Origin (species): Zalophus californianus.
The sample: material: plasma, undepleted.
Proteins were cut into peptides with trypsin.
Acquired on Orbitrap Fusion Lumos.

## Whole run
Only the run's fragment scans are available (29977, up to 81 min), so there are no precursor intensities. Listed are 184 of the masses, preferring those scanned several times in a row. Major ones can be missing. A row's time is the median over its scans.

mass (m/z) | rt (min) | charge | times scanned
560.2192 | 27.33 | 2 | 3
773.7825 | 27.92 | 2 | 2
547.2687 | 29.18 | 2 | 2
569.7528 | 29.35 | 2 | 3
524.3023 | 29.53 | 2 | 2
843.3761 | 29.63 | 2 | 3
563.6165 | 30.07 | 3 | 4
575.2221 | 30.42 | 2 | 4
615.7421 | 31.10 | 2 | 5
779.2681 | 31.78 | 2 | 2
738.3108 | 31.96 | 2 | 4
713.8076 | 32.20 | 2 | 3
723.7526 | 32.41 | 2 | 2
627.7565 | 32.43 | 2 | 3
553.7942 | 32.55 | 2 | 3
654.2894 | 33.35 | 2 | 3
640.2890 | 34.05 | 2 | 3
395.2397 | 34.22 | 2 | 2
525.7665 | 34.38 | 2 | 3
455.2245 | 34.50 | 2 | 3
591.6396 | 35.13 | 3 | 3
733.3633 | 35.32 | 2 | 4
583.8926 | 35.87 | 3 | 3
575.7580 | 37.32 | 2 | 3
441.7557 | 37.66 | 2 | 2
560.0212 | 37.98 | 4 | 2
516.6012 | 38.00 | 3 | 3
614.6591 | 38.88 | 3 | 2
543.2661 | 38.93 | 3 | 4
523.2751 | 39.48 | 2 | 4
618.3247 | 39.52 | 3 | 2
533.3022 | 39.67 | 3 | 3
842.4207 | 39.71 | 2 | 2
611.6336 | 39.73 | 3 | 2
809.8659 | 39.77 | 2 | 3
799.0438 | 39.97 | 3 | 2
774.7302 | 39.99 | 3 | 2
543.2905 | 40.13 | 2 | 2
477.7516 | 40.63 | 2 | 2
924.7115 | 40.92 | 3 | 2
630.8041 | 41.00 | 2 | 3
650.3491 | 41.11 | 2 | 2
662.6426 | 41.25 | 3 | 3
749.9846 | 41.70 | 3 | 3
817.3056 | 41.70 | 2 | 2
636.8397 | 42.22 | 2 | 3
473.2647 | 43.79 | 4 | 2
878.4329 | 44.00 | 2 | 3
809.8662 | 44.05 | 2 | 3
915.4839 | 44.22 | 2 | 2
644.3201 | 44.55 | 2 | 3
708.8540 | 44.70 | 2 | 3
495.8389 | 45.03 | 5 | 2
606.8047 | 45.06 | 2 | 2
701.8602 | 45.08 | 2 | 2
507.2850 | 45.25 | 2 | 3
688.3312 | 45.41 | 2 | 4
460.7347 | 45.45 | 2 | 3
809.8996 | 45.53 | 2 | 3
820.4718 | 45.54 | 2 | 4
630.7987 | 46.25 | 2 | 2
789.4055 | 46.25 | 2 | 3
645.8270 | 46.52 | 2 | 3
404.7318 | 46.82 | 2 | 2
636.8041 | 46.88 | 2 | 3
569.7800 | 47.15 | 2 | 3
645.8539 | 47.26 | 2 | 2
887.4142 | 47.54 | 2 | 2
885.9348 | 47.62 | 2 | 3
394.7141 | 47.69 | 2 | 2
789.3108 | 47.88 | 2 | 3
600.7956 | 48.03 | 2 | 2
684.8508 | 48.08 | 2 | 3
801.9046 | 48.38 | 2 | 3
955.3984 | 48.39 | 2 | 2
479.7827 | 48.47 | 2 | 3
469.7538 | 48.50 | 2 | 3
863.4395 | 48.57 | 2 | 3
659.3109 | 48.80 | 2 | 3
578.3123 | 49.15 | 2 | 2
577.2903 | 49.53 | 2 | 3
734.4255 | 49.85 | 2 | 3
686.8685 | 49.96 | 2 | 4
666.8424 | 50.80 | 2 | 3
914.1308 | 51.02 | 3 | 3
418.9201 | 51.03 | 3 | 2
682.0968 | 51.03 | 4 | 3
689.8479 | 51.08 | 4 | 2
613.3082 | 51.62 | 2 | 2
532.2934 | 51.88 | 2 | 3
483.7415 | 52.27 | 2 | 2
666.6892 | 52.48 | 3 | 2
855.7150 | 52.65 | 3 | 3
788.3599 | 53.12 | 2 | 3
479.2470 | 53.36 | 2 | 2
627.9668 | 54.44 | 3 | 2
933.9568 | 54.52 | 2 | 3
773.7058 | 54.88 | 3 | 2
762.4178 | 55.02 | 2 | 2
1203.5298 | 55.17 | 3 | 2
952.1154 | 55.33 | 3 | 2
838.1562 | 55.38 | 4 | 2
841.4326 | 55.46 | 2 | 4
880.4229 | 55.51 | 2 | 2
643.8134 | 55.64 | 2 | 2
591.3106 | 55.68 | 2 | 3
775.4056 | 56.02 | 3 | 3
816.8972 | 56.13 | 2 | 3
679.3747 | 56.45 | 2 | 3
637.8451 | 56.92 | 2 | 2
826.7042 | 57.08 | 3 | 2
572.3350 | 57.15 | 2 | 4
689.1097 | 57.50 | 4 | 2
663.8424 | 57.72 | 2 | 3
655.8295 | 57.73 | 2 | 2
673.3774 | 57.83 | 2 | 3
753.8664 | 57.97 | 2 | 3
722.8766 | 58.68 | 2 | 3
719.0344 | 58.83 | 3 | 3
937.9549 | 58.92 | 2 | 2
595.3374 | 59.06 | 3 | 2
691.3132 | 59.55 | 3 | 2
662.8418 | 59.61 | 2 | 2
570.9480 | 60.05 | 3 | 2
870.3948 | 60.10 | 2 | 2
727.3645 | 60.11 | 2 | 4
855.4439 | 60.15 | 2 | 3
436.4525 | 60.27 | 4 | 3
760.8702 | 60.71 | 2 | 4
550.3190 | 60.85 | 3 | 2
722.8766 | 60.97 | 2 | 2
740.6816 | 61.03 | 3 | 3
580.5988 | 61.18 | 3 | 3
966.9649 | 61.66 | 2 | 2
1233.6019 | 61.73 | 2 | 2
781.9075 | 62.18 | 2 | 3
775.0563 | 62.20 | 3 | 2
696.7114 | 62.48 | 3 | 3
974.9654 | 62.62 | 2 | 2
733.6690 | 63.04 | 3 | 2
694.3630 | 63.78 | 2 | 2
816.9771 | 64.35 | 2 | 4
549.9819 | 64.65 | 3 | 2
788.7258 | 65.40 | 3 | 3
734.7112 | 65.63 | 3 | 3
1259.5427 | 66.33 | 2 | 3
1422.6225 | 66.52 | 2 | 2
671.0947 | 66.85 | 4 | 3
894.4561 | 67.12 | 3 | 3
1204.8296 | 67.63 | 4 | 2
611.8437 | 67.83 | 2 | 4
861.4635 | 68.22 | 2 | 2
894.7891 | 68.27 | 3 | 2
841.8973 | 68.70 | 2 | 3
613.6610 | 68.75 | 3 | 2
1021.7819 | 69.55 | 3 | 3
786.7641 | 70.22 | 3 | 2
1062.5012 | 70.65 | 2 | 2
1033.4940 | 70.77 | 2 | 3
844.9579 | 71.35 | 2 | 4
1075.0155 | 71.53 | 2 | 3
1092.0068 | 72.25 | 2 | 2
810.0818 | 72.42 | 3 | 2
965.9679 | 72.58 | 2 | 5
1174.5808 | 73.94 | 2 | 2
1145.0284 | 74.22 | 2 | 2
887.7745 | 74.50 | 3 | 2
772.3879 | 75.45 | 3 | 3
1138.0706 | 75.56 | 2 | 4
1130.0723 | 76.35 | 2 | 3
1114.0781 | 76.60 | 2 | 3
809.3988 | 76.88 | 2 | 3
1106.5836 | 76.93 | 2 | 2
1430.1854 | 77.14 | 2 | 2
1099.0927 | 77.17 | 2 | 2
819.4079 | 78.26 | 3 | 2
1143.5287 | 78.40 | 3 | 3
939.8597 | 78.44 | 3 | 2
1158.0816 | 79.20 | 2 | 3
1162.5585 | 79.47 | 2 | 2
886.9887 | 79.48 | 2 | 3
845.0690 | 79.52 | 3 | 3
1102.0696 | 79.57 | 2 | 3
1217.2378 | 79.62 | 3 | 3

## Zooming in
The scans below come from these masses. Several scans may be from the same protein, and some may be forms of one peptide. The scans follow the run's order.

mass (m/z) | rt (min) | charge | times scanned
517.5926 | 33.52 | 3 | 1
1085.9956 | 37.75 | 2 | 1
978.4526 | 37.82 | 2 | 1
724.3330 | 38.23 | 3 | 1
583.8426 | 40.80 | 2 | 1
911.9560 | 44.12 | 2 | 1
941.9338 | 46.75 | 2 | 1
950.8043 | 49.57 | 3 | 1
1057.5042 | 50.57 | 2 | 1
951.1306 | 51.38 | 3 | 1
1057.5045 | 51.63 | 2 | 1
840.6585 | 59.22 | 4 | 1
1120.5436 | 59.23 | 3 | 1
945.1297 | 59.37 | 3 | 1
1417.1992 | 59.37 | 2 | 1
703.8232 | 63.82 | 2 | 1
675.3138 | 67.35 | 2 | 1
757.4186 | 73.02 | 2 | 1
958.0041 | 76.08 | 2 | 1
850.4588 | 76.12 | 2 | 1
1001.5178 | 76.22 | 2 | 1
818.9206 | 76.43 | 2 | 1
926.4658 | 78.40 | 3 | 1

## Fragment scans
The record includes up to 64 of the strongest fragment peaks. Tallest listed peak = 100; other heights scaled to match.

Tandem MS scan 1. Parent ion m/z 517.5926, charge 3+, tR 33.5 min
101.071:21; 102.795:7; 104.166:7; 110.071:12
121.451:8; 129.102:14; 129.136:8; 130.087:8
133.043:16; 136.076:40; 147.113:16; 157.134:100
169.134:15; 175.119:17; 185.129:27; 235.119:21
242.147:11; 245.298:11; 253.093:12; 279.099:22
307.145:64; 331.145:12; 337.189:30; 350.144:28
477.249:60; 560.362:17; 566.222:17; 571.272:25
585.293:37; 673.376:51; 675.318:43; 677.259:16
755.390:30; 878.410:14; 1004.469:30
Fragment assignments: imm. Q 101.071; imm. H 110.071; y1-H2O 129.102; y1-NH3 130.087; imm. C(cam) 133.043; y1 147.113; a2 157.134; b2 185.129; PH internal 235.119; HD internal 253.093; y2 307.145; GLC(cam) internal 331.145; y6 2+ 337.189; PHD internal 350.144; y4 477.249; PHDSE internal 566.222; y10 2+ 571.272; y6 673.376; y12-NH3 2+ 675.318; b8 878.410; y9 1004.469
First choice: ALQPHDSEPVGLC(cam)K
How sure: almost certain
Protein: Fetuin-B (FETUB, A0A6J2CI66)

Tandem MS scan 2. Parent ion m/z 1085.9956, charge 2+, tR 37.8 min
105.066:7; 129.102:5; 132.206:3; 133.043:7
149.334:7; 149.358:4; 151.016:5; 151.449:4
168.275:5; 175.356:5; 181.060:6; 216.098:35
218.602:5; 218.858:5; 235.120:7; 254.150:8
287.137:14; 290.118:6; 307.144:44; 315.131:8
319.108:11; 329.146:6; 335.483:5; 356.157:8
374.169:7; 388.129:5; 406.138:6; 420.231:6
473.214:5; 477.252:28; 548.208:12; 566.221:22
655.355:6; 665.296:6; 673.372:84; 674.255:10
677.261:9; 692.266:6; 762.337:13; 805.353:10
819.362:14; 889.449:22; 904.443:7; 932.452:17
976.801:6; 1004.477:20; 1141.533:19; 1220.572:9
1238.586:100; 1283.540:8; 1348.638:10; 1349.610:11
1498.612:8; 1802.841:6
Relative to scan 1, the neutral mass is about 620.22 Da heavier. The peaks in common include that scan's y2, y4, y6 and y9. Moved by the same mass: scan 1's b2 to 805.353 (b8 here), b8 to 1498.612 (b14 here).
Fragment assignments: y1-H2O 129.102; imm. C(cam) 133.043; b2 216.098; PH internal 235.120; PVG internal 254.150; b3 287.137; y2-NH3 290.118; y2 307.144; SC(cam)A internal 319.108; b4-H2O 356.157; b4 374.169; ASSC(cam) internal 406.138; y3 420.231; y4 477.252; PHDSE internal 566.221; y6 673.372; b7-H2O 674.255; b7 692.266; b8 805.353; y8 889.449; y9 1004.477; y10 1141.533; y11-H2O 1220.572; y11 1238.586; y12-H2O 1348.638; y12-NH3 1349.610; b14 1498.612
First choice: SQASSC(cam)ALQPHDSEPVGLC(cam)K
How sure: almost certain
Protein: Fetuin-B (FETUB, A0A6J2CI66)

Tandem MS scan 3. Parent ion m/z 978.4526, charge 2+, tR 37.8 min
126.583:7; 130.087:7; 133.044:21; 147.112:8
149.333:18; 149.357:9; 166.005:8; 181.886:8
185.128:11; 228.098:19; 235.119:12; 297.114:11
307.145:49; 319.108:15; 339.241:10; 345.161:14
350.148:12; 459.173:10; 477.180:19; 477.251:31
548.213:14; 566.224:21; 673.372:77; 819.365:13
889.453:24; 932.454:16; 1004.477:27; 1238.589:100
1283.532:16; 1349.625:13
Relative to scan 2, this peptide measures about 215.09 Da lighter. The peaks in common include that scan's y2, y4, y6, y8, y9 and y11. Moved by the same mass: that scan's b7 to 477.180 (b5 here), b14 to 1283.532 (b12 here).
Fragment assignments: y1-NH3 130.087; imm. C(cam) 133.044; y1 147.112; AL internal 185.128; b3-H2O 228.098; PH internal 235.119; y2 307.145; SC(cam)A internal 319.108; C(cam)AL internal 345.161; PHD internal 350.148; b5-H2O 459.173; b5 477.180; y4 477.251; PHDSE internal 566.224; y6 673.372; y8 889.453; y9 1004.477; y11 1238.589; b12 1283.532; y12-NH3 1349.625
First choice: ASSC(cam)ALQPHDSEPVGLC(cam)K
How sure: highly likely
Protein: Fetuin-B (FETUB, A0A6J2CI66)

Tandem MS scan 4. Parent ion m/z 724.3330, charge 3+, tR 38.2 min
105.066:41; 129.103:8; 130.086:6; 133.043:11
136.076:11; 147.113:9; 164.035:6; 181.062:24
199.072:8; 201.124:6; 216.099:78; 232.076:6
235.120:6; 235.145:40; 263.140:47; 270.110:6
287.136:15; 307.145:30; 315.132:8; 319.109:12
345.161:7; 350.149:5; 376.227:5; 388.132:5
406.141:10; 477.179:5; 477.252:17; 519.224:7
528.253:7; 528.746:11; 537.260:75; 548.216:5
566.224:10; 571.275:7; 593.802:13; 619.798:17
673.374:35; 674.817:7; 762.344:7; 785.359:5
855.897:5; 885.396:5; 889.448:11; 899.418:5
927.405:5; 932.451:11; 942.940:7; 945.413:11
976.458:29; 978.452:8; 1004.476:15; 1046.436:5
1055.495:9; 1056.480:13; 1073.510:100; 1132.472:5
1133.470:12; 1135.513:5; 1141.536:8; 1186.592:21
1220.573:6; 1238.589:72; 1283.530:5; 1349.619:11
Same neutral mass as scan 2, in a different charge state and at about the same time. Recurring here: that scan's b3, y2, y4, y6, y8, y9, y10 and y11.
Fragment assignments: y1-H2O 129.103; y1-NH3 130.086; imm. C(cam) 133.043; y1 147.113; b2-NH3 199.072; b2 216.099; b3-NH3 270.110; b3 287.136; y2 307.145; SC(cam)A internal 319.109; C(cam)AL internal 345.161; PHD internal 350.149; ASSC(cam) internal 406.141; y4 477.252; PHDSE internal 566.224; y10 2+ 571.275; y11 2+ 619.798; y6 673.374; y12-H2O 2+ 674.817; y15 2+ 855.897; y8 889.448; y16 2+ 899.418; y17 2+ 942.940; y18 2+ 978.452; y9 1004.476; y10 1141.536; y11-H2O 1220.573; y11 1238.589; y12-NH3 1349.619
First choice: SQASSC(cam)ALQPHDSEPVGLC(cam)K
How sure: almost certain
Protein: Fetuin-B (FETUB, A0A6J2CI66)

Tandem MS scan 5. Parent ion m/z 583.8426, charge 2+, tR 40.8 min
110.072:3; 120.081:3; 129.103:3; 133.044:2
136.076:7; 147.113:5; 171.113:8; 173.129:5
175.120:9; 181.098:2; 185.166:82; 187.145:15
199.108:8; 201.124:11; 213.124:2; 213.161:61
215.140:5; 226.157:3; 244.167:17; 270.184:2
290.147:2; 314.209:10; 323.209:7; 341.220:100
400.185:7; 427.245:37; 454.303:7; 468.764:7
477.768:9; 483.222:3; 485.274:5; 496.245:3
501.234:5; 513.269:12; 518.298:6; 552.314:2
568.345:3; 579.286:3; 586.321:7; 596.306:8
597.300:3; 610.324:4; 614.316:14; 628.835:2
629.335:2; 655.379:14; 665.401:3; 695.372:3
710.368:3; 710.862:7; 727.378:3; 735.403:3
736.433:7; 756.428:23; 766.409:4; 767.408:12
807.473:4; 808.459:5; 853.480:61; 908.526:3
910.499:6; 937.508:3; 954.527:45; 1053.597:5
Fragment assignments: y1-H2O 129.103; y1 147.113; TP-CO internal 171.113; VT-CO internal 173.129; TP-H2O internal 181.098; a2 185.166; TP internal 199.108; VT internal 201.124; b2 213.161; y2-H2O 226.157; y2 244.167; b3 314.209; y3-H2O 323.209; y3 341.220; PTSN internal 400.185; y8 2+ 427.245; y4 454.303; y9-H2O 2+ 468.764; y9 2+ 477.768; PTSNL internal 513.269; y10-H2O 2+ 518.298; y5 568.345; PTSNLP internal 610.324; y6 655.379; b7-H2O 695.372; y7 756.428; b8-H2O 808.459; y8 853.480; y9-NH3 937.508; y9 954.527; y10 1053.597
First choice: IVTPTSNLPPK
How sure: almost certain
Protein: Fetuin-B (FETUB, A0A6J2CI66)

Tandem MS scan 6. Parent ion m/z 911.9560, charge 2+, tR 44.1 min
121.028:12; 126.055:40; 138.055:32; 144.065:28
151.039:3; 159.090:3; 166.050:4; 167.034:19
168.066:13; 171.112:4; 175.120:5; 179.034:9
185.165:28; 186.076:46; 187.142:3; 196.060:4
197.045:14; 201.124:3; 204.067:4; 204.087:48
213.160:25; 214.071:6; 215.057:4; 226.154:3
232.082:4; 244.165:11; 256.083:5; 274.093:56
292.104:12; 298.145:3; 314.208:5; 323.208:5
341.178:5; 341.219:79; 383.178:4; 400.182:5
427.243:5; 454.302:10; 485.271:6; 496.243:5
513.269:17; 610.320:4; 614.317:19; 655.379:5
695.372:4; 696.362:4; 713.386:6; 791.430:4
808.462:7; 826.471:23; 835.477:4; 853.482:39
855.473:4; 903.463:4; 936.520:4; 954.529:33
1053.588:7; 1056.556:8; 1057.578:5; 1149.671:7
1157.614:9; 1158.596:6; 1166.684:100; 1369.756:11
Fragment assignments: oxonium HexNAc fragment 138.055; oxonium HexNAc fragment 144.065; oxonium HexNAc-2H2O 168.066; a2 185.165; oxonium HexNAc-H2O 186.076; VT internal 201.124; oxonium HexNAc 204.087; b2 213.160; y2-H2O 226.154; y2 244.165; oxonium NeuAc-H2O 274.093; oxonium NeuAc 292.104; b3 314.208; y3-H2O 323.208; y3 341.219; PTSN internal 400.182; y8 2+ 427.243; y4 454.302; PTSNL internal 513.269; PTSNLP internal 610.320; y6 655.379; b7-H2O 695.372; b7-NH3 696.362; b7 713.386; b8-H2O 808.462; b8 826.471; y8-H2O 835.477; y8 853.482; y9-H2O 936.520; y9 954.529; y10 1053.588; Y0 1166.684; Y1 1369.756
First choice: IVTPTSNLPPK and O-linked sugar of composition HexNAc1Hex1NeuAc1 (+656.228 Da), position not fixed by the fragments
How sure: highly likely
Protein: Fetuin-B (FETUB, A0A6J2CI66)

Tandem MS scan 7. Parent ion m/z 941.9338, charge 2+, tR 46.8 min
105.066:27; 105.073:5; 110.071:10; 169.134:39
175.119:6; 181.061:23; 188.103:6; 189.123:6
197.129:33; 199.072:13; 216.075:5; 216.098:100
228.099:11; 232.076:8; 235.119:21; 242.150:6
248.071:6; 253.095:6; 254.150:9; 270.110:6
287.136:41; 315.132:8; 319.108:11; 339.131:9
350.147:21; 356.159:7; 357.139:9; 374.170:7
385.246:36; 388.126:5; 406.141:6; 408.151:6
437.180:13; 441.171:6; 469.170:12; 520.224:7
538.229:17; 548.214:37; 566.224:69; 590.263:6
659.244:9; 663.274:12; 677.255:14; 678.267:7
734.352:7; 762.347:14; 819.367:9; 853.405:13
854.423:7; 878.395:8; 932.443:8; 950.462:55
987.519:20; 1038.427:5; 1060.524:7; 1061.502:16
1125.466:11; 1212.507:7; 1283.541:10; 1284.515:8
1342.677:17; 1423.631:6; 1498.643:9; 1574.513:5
Against scan 2, this peptide measures about 288.12 Da lighter. Recurring here: scan 2's b2, b3, b4 and b14. Moved by the same mass: scan 2's y4 to 189.123 (y2 here), y6 to 385.246 (y4 here), y10 to 853.405 (y8 here), y11 to 950.462 (y9 here).
Fragment assignments: imm. H 110.071; a2 188.103; y2 189.123; b2-NH3 199.072; b2 216.098; PVG internal 254.150; b3-NH3 270.110; b3 287.136; SC(cam)A internal 319.108; PHD internal 350.147; b4-H2O 356.159; b4-NH3 357.139; b4 374.170; y4 385.246; ASSC(cam) internal 406.141; PHDS internal 437.180; HDSE internal 469.170; PHDSE internal 566.224; PHDSEP internal 663.274; y8 853.405; y9-H2O 932.443; y9 950.462; y10-NH3 1061.502; b14 1498.643
First choice: SQASSC(cam)ALQPHDSEPVGL
How sure: highly likely
Protein: Fetuin-B (FETUB, A0A6J2CI66)

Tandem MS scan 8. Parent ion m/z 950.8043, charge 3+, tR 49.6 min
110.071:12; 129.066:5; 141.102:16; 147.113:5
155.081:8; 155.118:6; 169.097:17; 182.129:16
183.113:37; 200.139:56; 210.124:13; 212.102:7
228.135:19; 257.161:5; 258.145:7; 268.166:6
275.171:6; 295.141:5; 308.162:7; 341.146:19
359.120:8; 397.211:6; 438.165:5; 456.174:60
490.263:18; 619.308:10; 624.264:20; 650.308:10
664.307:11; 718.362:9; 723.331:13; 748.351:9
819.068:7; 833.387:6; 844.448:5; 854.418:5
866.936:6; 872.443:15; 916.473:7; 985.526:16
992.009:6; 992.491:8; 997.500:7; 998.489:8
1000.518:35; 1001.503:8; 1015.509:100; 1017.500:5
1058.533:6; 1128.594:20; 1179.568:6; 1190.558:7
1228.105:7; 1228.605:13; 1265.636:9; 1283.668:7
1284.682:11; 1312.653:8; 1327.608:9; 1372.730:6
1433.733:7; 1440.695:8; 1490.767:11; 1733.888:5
Fragment assignments: imm. H 110.071; PA-CO internal 141.102; y1 147.113; PG internal 155.081; PA internal 169.097; a2 200.139; b2-H2O 210.124; PGG internal 212.102; b2 228.135; y2-H2O 257.161; y2-NH3 258.145; VPA internal 268.166; y2 275.171; b3-NH3 308.162; PGGE internal 341.146; GGED internal 359.120; PGLE internal 397.211; PGGED internal 456.174; y4 490.263; y5 619.308; b8-H2O 718.362; y6 748.351; b9-H2O 833.387; y16 2+ 866.936; y17 2+ 916.473; y19-NH3 2+ 992.009; y9-H2O 997.500; y9-NH3 998.489; y19 2+ 1000.518; y9 1015.509; y10 1128.594; y23 2+ 1179.568; y24 2+ 1228.105; y24 2+ isotope 1228.605; y11 1265.636; y13 1433.733; y14 1490.767
First choice: QVPAPGGEDPAVNQGPAHLPGLEESQQK
How sure: almost certain
Protein: Fetuin-B (FETUB, A0A6J2CI66)

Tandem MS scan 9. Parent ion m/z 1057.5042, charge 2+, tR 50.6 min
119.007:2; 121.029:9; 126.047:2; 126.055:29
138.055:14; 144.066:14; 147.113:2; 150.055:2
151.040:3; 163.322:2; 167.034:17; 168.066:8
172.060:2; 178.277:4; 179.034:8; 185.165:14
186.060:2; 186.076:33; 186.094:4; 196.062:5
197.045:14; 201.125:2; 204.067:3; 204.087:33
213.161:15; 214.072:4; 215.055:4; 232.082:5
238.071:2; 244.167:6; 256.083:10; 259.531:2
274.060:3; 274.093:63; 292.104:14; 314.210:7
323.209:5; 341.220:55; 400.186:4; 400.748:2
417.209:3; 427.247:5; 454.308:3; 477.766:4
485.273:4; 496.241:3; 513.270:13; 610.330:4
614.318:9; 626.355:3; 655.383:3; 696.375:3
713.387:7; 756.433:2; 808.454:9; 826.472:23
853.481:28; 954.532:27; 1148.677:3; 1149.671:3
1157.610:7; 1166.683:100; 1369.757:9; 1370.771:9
Fragment assignments: oxonium HexNAc fragment 138.055; oxonium HexNAc fragment 144.066; y1 147.113; oxonium HexNAc-2H2O 168.066; a2 185.165; oxonium HexNAc-H2O 186.076; VT internal 201.125; oxonium HexNAc 204.087; b2 213.161; y2 244.167; oxonium NeuAc-H2O 274.093; oxonium NeuAc 292.104; b3 314.210; y3-H2O 323.209; y3 341.220; PTSN internal 400.186; y8 2+ 427.247; y4 454.308; y9 2+ 477.766; PTSNL internal 513.270; y6 655.383; b7 713.387; y7 756.433; b8-H2O 808.454; b8 826.472; y8 853.481; y9 954.532; Y0 1166.683; Y1 1369.757; Y1 isotope 1370.771
First choice: IVTPTSNLPPK with O-linked sugar of composition HexNAc1Hex1NeuAc2 (+947.323 Da); the site is not settled
How sure: highly likely
Protein: Fetuin-B (FETUB, A0A6J2CI66)

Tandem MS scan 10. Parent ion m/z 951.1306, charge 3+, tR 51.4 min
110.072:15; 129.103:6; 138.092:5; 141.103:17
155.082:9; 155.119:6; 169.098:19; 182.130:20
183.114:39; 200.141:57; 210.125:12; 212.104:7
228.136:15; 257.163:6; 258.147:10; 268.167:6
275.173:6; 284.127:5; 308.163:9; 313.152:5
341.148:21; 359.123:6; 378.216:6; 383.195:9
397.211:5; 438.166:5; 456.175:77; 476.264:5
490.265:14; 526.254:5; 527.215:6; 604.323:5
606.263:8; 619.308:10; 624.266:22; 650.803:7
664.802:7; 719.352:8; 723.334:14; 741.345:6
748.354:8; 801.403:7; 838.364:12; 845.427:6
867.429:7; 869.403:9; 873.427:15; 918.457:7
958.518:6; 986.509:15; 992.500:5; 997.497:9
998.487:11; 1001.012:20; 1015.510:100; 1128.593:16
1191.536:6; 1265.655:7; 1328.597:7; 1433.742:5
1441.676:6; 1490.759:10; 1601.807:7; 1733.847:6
Compared with scan 8, this peptide measures about 0.98 Da heavier. The peaks in common include scan 8's y4, y5, y6, y9, y10, y11, y13 and y14. Moved by the same mass, divided by the ion's charge: that scan's y16 2+ to 867.429, y19 2+ to 1001.012.
Fragment assignments: imm. H 110.072; y1-H2O 129.103; y2 2+ 138.092; PA-CO internal 141.103; PG internal 155.082; PA internal 169.098; a2 200.141; b2-H2O 210.125; PGG internal 212.104; b2 228.136; y2-H2O 257.163; y2-NH3 258.147; VPA internal 268.167; y2 275.173; DPA internal 284.127; b3-NH3 308.163; PGGE internal 341.148; GGED internal 359.123; b4-H2O 378.216; DPAV internal 383.195; PGLE internal 397.211; PGGED internal 456.175; y4 490.265; PGLEE internal 526.254; y5 619.308; y6 748.354; y15-NH3 2+ 801.403; y16 2+ 867.429; y8 918.457; y19-NH3 2+ 992.500; y9-H2O 997.497; y9-NH3 998.487; y19 2+ 1001.012; y9 1015.510; y10 1128.593; y11 1265.655; y13 1433.742; y14 1490.759; y15-NH3 1601.807; y16 1733.847
First choice: QVPAPGGEDPAVN(deam)QGPAHLPGLEESQQK
How sure: more likely than not
Alternative assignments: QVPAPGGEDPAVNQ(deam)GPAHLPGLEESQQK [less likely]
Protein: Fetuin-B (FETUB, A0A6J2CI66)

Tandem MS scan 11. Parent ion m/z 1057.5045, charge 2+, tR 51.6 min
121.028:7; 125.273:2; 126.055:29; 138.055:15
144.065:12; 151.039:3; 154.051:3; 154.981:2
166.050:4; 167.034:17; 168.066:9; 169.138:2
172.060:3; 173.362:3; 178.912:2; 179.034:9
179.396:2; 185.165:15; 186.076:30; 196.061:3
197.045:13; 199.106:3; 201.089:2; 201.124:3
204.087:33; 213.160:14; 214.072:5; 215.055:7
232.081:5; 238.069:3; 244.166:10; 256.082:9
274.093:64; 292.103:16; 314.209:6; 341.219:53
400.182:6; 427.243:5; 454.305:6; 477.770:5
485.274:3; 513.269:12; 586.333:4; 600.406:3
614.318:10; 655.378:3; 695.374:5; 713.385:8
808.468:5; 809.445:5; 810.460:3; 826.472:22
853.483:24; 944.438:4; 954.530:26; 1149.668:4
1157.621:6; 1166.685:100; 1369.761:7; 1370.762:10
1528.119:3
Fragment assignments: oxonium HexNAc fragment 138.055; oxonium HexNAc fragment 144.065; oxonium HexNAc-2H2O 168.066; a2 185.165; oxonium HexNAc-H2O 186.076; VT internal 201.124; oxonium HexNAc 204.087; b2 213.160; y2 244.166; oxonium NeuAc-H2O 274.093; oxonium NeuAc 292.103; b3 314.209; y3 341.219; PTSN internal 400.182; y8 2+ 427.243; y4 454.305; y9 2+ 477.770; PTSNL internal 513.269; y6 655.378; b7-H2O 695.374; b7 713.385; b8-H2O 808.468; b8-NH3 809.445; b8 826.472; y8 853.483; y9 954.530; Y0 1166.685; Y1 1369.761; Y1 isotope 1370.762
First choice: IVTPTSNLPPK and O-linked sugar of composition HexNAc1Hex1NeuAc2 (+947.323 Da), position not fixed by the fragments
How sure: highly likely
Protein: Fetuin-B (FETUB, A0A6J2CI66)

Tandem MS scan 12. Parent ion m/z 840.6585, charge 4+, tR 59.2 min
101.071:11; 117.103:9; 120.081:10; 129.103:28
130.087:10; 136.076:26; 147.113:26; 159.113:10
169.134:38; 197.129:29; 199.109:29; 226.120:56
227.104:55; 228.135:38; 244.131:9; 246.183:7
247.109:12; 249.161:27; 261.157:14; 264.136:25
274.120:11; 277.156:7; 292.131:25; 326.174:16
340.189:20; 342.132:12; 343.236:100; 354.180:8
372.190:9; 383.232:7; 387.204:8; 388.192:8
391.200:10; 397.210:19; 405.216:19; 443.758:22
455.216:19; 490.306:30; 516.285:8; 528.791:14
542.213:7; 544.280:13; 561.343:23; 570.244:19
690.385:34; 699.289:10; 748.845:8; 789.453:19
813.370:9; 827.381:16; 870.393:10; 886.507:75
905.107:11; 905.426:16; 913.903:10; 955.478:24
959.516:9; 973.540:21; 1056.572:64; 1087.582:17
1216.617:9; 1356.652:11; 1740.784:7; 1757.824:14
Fragment assignments: imm. Q 101.071; imm. F 120.081; y1-H2O 129.103; y1-NH3 130.087; imm. Y 136.076; y1 147.113; PV-CO internal 169.134; PV internal 197.129; PE-CO internal 199.109; b3-H2O 226.120; PE internal 227.104; VQ internal 228.135; b3 244.131; y2 246.183; YL-CO internal 249.161; QY-CO internal 264.136; YL internal 277.156; QY internal 292.131; PVE internal 326.174; LPE internal 340.189; PED internal 342.132; y3 343.236; b4-H2O 354.180; b4 372.190; VQY internal 391.200; PVEA internal 397.210; QYL internal 405.216; y8 2+ 443.758; PELD internal 455.216; y4 490.306; PEDAE internal 542.213; PVEAF internal 544.280; y5 561.343; PELDD internal 570.244; y6 690.385; PELDDE internal 699.289; y7 789.453; y8 886.507; y9 973.540; y10 1087.582; y11 1216.617; y24 2+ 1356.652; y16 1757.824
First choice: GSVQYLPELDDEKKPEDAEENSPVEAFPVK
How sure: almost certain
Protein: Fetuin-B (FETUB, A0A6J2CI66)

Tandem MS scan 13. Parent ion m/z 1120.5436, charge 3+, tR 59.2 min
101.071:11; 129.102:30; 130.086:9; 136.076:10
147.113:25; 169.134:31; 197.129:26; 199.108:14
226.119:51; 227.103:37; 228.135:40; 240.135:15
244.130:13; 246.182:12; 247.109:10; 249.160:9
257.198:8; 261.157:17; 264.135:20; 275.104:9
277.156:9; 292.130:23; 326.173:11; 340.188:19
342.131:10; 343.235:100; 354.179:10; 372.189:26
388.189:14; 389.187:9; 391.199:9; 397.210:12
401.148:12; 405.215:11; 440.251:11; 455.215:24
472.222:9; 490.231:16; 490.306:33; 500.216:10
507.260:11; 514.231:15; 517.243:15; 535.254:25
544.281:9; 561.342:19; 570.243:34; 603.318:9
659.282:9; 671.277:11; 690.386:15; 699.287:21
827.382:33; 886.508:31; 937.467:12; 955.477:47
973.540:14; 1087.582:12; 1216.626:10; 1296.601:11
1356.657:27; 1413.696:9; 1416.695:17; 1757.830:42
The same neutral mass as scan 12, at another charge and at about the same time. Recurring here: scan 12's y5, y6, y8, y9, y10, y11, y16 and y24 2+.
Fragment assignments: imm. Q 101.071; y1-H2O 129.102; y1-NH3 130.086; imm. Y 136.076; y1 147.113; PV-CO internal 169.134; PV internal 197.129; PE-CO internal 199.108; b3-H2O 226.119; PE internal 227.103; VQ internal 228.135; b3 244.130; y2 246.182; YL-CO internal 249.160; KK internal 257.198; QY-CO internal 264.135; YL internal 277.156; QY internal 292.130; PVE internal 326.173; LPE internal 340.188; PED internal 342.131; y3 343.235; b4-H2O 354.179; b4 372.189; VQY internal 391.199; PVEA internal 397.210; QYL internal 405.215; PELD internal 455.215; y4 490.306; a5 507.260; b5-H2O 517.243; b5 535.254; PVEAF internal 544.281; y5 561.342; PELDD internal 570.243; y6 690.386; PELDDE internal 699.287; y8 886.508; y9 973.540; y10 1087.582; y11 1216.626; y24 2+ 1356.657; y13 1416.695; y16 1757.830
First choice: GSVQYLPELDDEKKPEDAEENSPVEAFPVK
How sure: almost certain
Protein: Fetuin-B (FETUB, A0A6J2CI66)

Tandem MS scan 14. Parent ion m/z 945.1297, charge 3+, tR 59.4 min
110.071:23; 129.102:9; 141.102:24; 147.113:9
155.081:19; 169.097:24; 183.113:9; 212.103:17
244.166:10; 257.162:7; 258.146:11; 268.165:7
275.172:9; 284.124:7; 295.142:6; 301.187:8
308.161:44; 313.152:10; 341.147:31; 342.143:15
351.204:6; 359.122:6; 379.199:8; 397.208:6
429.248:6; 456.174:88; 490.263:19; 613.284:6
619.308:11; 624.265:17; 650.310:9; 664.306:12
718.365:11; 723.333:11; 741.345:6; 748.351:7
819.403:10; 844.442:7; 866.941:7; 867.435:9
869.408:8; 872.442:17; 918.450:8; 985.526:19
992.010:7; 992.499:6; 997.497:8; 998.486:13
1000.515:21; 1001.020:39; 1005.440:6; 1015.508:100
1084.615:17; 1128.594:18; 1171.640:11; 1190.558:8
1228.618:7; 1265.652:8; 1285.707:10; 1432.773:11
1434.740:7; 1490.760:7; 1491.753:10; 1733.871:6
Compared with scan 8, this peptide measures about 17.02 Da lighter. The peaks in common include that scan's y5, y6, y9, y10, y11, y14, y16 2+ and y19 2+.
Fragment assignments: imm. H 110.071; y1-H2O 129.102; y1 147.113; a2 183.113; PGG internal 212.103; y2-H2O 257.162; y2-NH3 258.146; VPA internal 268.165; y2 275.172; DPA internal 284.124; b3 308.161; PGGE internal 341.147; a4 351.204; GGED internal 359.122; b4 379.199; PGLE internal 397.208; PGGED internal 456.174; y4 490.263; PGLEES internal 613.284; y5 619.308; y6 748.351; y16 2+ 866.941; y16 2+ isotope 867.435; y8 918.450; y19-NH3 2+ 992.010; y9-H2O 997.497; y9-NH3 998.486; y19 2+ 1000.515; y19 2+ isotope 1001.020; y9 1015.508; y10 1128.594; y11 1265.652; y14 1490.760; y14 isotope 1491.753
First choice: (pyro)-QVPAPGGEDPAVNQGPAHLPGLEESQQK
How sure: almost certain
Protein: Fetuin-B (FETUB, A0A6J2CI66)

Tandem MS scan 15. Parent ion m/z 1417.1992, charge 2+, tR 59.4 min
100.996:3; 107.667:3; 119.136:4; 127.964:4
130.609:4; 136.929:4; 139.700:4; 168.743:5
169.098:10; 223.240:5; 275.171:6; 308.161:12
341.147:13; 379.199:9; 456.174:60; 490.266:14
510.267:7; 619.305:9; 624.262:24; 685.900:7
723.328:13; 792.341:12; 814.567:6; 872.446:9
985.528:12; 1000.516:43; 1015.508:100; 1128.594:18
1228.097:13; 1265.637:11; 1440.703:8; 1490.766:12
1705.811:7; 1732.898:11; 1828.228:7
Same neutral mass as scan 14, at another charge and at about the same time. Recurring here: that scan's b4, y2, y4, y5, y9, y10, y14 and y19 2+.
Fragment assignments: PA internal 169.098; y2 275.171; b3 308.161; PGGE internal 341.147; b4 379.199; PGGED internal 456.174; y4 490.266; PAVNQ internal 510.267; y5 619.305; y19 2+ 1000.516; y9 1015.508; y10 1128.594; y24 2+ 1228.097; y14 1490.766; b18 1705.811
First choice: (pyro)-QVPAPGGEDPAVNQGPAHLPGLEESQQK
How sure: highly likely
Protein: Fetuin-B (FETUB, A0A6J2CI66)

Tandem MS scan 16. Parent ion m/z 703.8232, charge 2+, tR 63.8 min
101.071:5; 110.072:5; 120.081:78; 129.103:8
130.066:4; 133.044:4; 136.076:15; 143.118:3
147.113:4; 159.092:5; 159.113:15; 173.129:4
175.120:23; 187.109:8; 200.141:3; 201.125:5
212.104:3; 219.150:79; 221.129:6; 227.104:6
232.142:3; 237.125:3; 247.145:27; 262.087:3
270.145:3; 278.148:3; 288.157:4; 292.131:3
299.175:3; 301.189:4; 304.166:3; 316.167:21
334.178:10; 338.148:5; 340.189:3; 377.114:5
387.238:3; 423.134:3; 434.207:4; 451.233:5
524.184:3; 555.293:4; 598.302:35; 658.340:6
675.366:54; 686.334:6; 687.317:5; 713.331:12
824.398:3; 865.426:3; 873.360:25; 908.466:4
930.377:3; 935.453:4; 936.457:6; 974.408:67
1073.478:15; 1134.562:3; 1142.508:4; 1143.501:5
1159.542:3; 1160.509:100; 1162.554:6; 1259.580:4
Fragment assignments: imm. F 120.081; imm. C(cam) 133.044; VS-CO internal 159.113; VT-CO internal 173.129; y1 175.120; VS internal 187.109; VT internal 201.125; a2 219.150; b2 247.145; TC(cam) internal 262.087; SVT-H2O internal 270.145; SVT internal 288.157; y2 304.166; b3-H2O 316.167; b3 334.178; TC(cam)D internal 377.114; C(cam)DF internal 423.134; y3-NH3 434.207; y3 451.233; TC(cam)DF internal 524.184; y4 598.302; y5 713.331; y6 873.360; y7 974.408; y8 1073.478; y9-H2O 1142.508; y9 1160.509; y10 1259.580
First choice: FVSVTC(cam)DFFER
How sure: almost certain
Protein: Fetuin-B (FETUB, A0A6J2CI66)

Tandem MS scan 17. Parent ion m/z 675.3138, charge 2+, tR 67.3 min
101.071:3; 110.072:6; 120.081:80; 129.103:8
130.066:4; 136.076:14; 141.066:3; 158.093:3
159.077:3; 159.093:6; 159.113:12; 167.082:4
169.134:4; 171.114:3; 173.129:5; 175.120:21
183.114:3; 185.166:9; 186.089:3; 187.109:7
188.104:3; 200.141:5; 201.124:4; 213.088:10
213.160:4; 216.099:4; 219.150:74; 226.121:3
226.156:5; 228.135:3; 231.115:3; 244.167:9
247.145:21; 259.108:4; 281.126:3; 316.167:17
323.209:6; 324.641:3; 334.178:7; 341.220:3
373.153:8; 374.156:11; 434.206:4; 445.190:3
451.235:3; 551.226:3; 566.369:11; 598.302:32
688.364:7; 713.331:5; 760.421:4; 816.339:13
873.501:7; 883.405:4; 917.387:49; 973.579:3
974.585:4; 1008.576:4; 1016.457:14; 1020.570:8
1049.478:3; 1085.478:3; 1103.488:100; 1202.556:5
Relative to scan 16, the neutral mass is about 57.02 Da lighter. Shared peaks include scan 16's b2, b3, y1, y3, y4 and y5. Shifted by that mass: that scan's y6 to 816.339, y7 to 917.387, y8 to 1016.457, y9 to 1103.488, y10 to 1202.556.
Fragment assignments: imm. F 120.081; y1-NH3 158.093; VS-CO internal 159.113; VT-CO internal 173.129; y1 175.120; VT-H2O internal 183.114; VS internal 187.109; VT internal 201.124; a2 219.150; b2 247.145; b3-H2O 316.167; b3 334.178; y3-NH3 434.206; y3 451.235; y4 598.302; y5 713.331; y6 816.339; y7 917.387; y8 1016.457; y9-H2O 1085.478; y9 1103.488; y10 1202.556
First choice: FVSVTCDFFER
How sure: almost certain
Protein: Fetuin-B (FETUB, A0A6J2CI66)

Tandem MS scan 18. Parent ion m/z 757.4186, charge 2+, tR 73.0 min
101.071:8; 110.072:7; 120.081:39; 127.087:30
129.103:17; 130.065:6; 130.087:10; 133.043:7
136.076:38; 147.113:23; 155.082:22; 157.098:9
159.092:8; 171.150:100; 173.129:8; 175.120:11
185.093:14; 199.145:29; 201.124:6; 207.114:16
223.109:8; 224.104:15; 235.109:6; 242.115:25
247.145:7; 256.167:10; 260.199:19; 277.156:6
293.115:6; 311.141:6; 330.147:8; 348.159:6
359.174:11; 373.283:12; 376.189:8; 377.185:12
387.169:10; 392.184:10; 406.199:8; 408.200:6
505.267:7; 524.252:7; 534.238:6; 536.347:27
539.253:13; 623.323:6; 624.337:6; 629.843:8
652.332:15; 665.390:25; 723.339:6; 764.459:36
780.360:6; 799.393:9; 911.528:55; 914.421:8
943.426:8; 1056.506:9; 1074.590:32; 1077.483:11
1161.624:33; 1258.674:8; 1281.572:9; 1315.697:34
Fragment assignments: imm. F 120.081; GP-CO internal 127.087; y1-H2O 129.103; y1-NH3 130.087; imm. Y 136.076; y1 147.113; GP internal 155.082; VG internal 157.098; a2 171.150; PS internal 185.093; b2 199.145; GPS-H2O internal 224.104; GPS internal 242.115; FV internal 247.145; b3 256.167; y2 260.199; YL internal 277.156; EY internal 293.115; YF internal 311.141; PSY-H2O internal 330.147; PSY internal 348.159; y3 373.283; FVE internal 376.189; VEY internal 392.184; EYL internal 406.199; VEYL internal 505.267; y4 536.347; YFVE internal 539.253; y10 2+ 629.843; y5 665.390; PSYFVE internal 723.339; y6 764.459; y7 911.528; y8 1074.590; y9 1161.624; y10 1258.674; y11 1315.697
First choice: VVGPSYFVEYLIK
How sure: almost certain
Protein: Fetuin-B (FETUB, A0A6J2CI66)

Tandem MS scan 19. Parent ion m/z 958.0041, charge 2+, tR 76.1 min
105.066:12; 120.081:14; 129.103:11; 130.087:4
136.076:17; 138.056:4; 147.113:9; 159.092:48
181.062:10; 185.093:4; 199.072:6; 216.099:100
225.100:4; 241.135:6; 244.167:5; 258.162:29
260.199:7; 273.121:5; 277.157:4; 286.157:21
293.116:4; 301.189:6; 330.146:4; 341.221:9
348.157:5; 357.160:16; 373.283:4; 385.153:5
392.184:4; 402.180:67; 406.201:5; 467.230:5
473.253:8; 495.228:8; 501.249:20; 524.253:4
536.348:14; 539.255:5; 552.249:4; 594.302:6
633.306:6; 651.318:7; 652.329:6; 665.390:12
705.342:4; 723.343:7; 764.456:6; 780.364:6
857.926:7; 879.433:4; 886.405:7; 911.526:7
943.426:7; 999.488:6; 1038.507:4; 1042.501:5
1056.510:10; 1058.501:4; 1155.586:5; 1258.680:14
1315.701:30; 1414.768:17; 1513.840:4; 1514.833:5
Against scan 18, this peptide measures about 401.17 Da heavier. Recurring here: that scan's y2, y3, y4, y5, y6, y7, y10 and y11.
Fragment assignments: imm. F 120.081; y1-H2O 129.103; y1-NH3 130.087; imm. Y 136.076; y1 147.113; imm. W 159.092; PS internal 185.093; b2-NH3 199.072; b2 216.099; WV-CO internal 258.162; y2 260.199; YL internal 277.157; WV internal 286.157; EY internal 293.116; PSY-H2O internal 330.146; PSY internal 348.157; y3 373.283; b3-NH3 385.153; VEY internal 392.184; b3 402.180; EYL internal 406.201; a4 473.253; PSYF internal 495.228; b4 501.249; y4 536.348; YFVE internal 539.255; y5 665.390; PSYFVE internal 723.343; y6 764.456; y7 911.526; y10 1258.680; y11 1315.701; y12 1414.768; y13 1513.840; y13 isotope 1514.833
First choice: SQWVVGPSYFVEYLIK
How sure: almost certain
Protein: Fetuin-B (FETUB, A0A6J2CI66)

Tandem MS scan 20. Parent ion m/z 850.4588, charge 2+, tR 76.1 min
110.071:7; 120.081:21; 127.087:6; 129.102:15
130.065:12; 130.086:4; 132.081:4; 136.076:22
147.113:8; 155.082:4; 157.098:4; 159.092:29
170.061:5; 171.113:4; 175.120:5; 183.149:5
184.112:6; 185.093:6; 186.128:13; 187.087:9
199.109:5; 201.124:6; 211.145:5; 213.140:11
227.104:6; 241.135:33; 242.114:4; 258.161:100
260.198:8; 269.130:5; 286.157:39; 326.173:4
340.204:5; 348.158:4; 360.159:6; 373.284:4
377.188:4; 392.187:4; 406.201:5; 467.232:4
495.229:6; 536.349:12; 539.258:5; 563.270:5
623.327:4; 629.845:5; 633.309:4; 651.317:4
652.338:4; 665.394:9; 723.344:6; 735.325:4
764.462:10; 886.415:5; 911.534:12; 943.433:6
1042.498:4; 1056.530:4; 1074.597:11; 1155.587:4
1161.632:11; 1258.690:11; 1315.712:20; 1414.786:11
Relative to scan 18, the neutral mass is about 186.08 Da heavier. Shared peaks include scan 18's y5, y6, y7, y8, y9, y10, y10 2+ and y11.
Fragment assignments: imm. F 120.081; GP-CO internal 127.087; y1-H2O 129.102; y1-NH3 130.086; imm. Y 136.076; y1 147.113; GP internal 155.082; VG internal 157.098; imm. W 159.092; PS internal 185.093; GPS internal 242.114; a2 258.161; y2 260.198; b2 286.157; PSY internal 348.158; y3 373.284; VEY internal 392.187; EYL internal 406.201; PSYF internal 495.229; y4 536.349; YFVE internal 539.258; y10 2+ 629.845; y5 665.394; PSYFVE internal 723.344; y6 764.462; y7 911.534; y8 1074.597; y9 1161.632; y10 1258.690; y11 1315.712; y12 1414.786
First choice: WVVGPSYFVEYLIK
How sure: almost certain
Protein: Fetuin-B (FETUB, A0A6J2CI66)

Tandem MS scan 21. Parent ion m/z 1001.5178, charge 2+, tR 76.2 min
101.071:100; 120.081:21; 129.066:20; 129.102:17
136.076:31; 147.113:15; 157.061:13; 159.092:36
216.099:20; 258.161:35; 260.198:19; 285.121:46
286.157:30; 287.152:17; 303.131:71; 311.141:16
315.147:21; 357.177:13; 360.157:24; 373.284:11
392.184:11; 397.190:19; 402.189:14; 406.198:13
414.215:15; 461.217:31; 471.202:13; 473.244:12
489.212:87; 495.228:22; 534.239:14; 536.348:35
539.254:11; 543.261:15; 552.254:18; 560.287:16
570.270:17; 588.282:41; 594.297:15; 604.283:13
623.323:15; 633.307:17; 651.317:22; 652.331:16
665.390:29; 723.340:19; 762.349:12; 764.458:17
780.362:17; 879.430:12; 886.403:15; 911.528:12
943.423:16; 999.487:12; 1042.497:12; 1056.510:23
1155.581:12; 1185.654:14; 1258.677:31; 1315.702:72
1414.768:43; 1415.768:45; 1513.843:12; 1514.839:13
Compared with scan 19, this peptide measures about 87.03 Da heavier. The peaks in common include that scan's y4, y5, y6, y7, y10, y11, y12 and y13. Moved by the same mass: scan 19's b2 to 303.131 (b3 here), b3 to 489.212 (b4 here), b4 to 588.282 (b5 here).
Fragment assignments: imm. Q 101.071; imm. F 120.081; y1-H2O 129.102; imm. Y 136.076; y1 147.113; b2-H2O 157.061; imm. W 159.092; SQ internal 216.099; WV-CO internal 258.161; y2 260.198; b3-H2O 285.121; WV internal 286.157; QW-CO internal 287.152; b3 303.131; YF internal 311.141; QW internal 315.147; y3 373.284; VEY internal 392.184; EYL internal 406.198; QWV internal 414.215; a4 461.217; b4-H2O 471.202; b4 489.212; PSYF internal 495.228; y4 536.348; YFVE internal 539.254; a5 560.287; b5-H2O 570.270; b5 588.282; PSYFV internal 594.297; y5 665.390; PSYFVE internal 723.340; y6 764.458; y7 911.528; y10 1258.677; y11 1315.702; y12 1414.768; y12 isotope 1415.768; y13 1513.843; y13 isotope 1514.839
First choice: SSQWVVGPSYFVEYLIK
How sure: almost certain
Protein: Fetuin-B (FETUB, A0A6J2CI66)

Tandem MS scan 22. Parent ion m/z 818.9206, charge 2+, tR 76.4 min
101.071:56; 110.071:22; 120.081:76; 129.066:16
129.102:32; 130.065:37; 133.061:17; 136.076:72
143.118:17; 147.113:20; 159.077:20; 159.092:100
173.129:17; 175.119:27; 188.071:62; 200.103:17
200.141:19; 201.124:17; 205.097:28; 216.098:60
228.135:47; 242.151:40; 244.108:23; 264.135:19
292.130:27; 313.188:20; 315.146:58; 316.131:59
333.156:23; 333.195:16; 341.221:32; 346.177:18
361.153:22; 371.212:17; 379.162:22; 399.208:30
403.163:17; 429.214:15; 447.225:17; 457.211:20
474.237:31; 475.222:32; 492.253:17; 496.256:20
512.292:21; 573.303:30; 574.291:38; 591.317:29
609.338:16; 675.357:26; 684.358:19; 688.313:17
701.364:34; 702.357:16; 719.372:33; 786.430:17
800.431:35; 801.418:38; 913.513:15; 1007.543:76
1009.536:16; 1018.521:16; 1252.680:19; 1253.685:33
Fragment assignments: a1 101.071; imm. Y 136.076; AS internal 159.077; imm. W 159.092; SL-CO internal 173.129; QA internal 200.103; VQ-CO internal 200.141; SL internal 201.124; y1 205.097; SQ internal 216.098; VQ internal 228.135; IQ internal 242.151; a2 264.135; b2 292.130; IQA internal 313.188; y2-H2O 315.146; y2-NH3 316.131; y2 333.156; LVQ internal 341.221; b3-H2O 361.153; b3 379.162; y3-NH3 403.163; b4-H2O 474.237; b4-NH3 475.222; b5-H2O 573.303; b5-NH3 574.291; b5 591.317; y6-H2O 688.313; b6-H2O 701.364; b6 719.372; b7-H2O 800.431; b7-NH3 801.418; b8-H2O 913.513
First choice: QYSLVQVIQASSQW
How sure: almost certain
Protein: Fetuin-B (FETUB, A0A6J2CI66)

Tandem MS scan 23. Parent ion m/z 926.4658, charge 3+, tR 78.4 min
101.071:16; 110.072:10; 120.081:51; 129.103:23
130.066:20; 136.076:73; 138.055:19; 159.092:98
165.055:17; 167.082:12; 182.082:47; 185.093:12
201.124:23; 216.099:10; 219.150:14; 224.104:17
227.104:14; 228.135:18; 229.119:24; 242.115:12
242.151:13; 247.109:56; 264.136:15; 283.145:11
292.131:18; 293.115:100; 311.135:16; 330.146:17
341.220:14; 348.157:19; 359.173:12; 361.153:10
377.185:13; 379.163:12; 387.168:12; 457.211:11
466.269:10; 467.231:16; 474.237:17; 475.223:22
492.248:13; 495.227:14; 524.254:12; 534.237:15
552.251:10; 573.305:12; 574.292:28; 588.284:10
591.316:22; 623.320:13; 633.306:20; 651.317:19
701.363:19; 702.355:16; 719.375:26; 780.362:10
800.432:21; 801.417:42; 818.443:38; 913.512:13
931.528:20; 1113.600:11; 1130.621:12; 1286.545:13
Against scan 22, this peptide measures about 1140.55 Da heavier. The peaks in common include that scan's b2, b3, b5 and b6.
Fragment assignments: a1 101.071; imm. F 120.081; imm. Y 136.076; imm. W 159.092; PS-H2O internal 167.082; y1 182.082; PS internal 185.093; SL internal 201.124; SQ internal 216.099; GPS-H2O internal 224.104; VQ internal 228.135; VE internal 229.119; GPS internal 242.115; IQ internal 242.151; a2 264.136; b2 292.131; y2-H2O 293.115; PSY-H2O internal 330.146; LVQ internal 341.220; PSY internal 348.157; b3-H2O 361.153; b3 379.163; b4-H2O 474.237; b4-NH3 475.223; b4 492.248; PSYF internal 495.227; b5-H2O 573.305; b5-NH3 574.292; b5 591.316; b6-H2O 701.363; b6-NH3 702.355; b6 719.375; b7-H2O 800.432; b7-NH3 801.417; b7 818.443; b8-H2O 913.512; b8 931.528; b10-NH3 1113.600; b10 1130.621
First choice: QYSLVQVIQASSQWVVGPSYFVEY
How sure: highly likely
Protein: Fetuin-B (FETUB, A0A6J2CI66)

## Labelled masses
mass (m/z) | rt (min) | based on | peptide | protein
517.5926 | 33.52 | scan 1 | ALQPHDSEPVGLC(cam)K | FETUB
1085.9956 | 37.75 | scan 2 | SQASSC(cam)ALQPHDSEPVGLC(cam)K | FETUB
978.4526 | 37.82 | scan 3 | ASSC(cam)ALQPHDSEPVGLC(cam)K | FETUB
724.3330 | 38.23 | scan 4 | SQASSC(cam)ALQPHDSEPVGLC(cam)K | FETUB
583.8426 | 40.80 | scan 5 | IVTPTSNLPPK | FETUB
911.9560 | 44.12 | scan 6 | IVTPTSNLPPK, carrying O-linked sugar of composition HexNAc1Hex1NeuAc1 (+656.228 Da) at an undetermined site | FETUB
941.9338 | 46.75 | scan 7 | SQASSC(cam)ALQPHDSEPVGL | FETUB
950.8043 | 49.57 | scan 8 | QVPAPGGEDPAVNQGPAHLPGLEESQQK | FETUB
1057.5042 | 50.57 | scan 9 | IVTPTSNLPPK, carrying O-linked sugar of composition HexNAc1Hex1NeuAc2 (+947.323 Da) at an undetermined site | FETUB
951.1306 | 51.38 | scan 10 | QVPAPGGEDPAVN(deam)QGPAHLPGLEESQQK (site uncertain) | FETUB
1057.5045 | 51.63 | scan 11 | IVTPTSNLPPK + O-linked sugar of composition HexNAc1Hex1NeuAc2 (+947.323 Da) (site open) | FETUB
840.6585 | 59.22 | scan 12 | GSVQYLPELDDEKKPEDAEENSPVEAFPVK | FETUB
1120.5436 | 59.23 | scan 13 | GSVQYLPELDDEKKPEDAEENSPVEAFPVK | FETUB
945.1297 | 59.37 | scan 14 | (pyro)-QVPAPGGEDPAVNQGPAHLPGLEESQQK | FETUB
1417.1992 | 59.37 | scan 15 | (pyro)-QVPAPGGEDPAVNQGPAHLPGLEESQQK | FETUB
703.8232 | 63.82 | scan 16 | FVSVTC(cam)DFFER | FETUB
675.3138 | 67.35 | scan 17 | FVSVTCDFFER | FETUB
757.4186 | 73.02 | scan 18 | VVGPSYFVEYLIK | FETUB
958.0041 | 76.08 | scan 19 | SQWVVGPSYFVEYLIK | FETUB
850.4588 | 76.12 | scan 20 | WVVGPSYFVEYLIK | FETUB
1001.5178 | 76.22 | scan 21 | SSQWVVGPSYFVEYLIK | FETUB
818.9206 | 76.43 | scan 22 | QYSLVQVIQASSQW | FETUB
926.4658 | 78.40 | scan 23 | QYSLVQVIQASSQWVVGPSYFVEY | FETUB

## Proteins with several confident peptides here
- Scans 1, 2, 3, 4, 5, 6, 7, 8, 9, 10, 11, 12, 13, 14, 15, 16, 17, 18, 19, 20, 21, 22 and 23: 14 peptides of Fetuin-B (FETUB, A0A6J2CI66). These scans cover residues 183-209, 216-235, 246-295 and 300-329 of its 384 residues.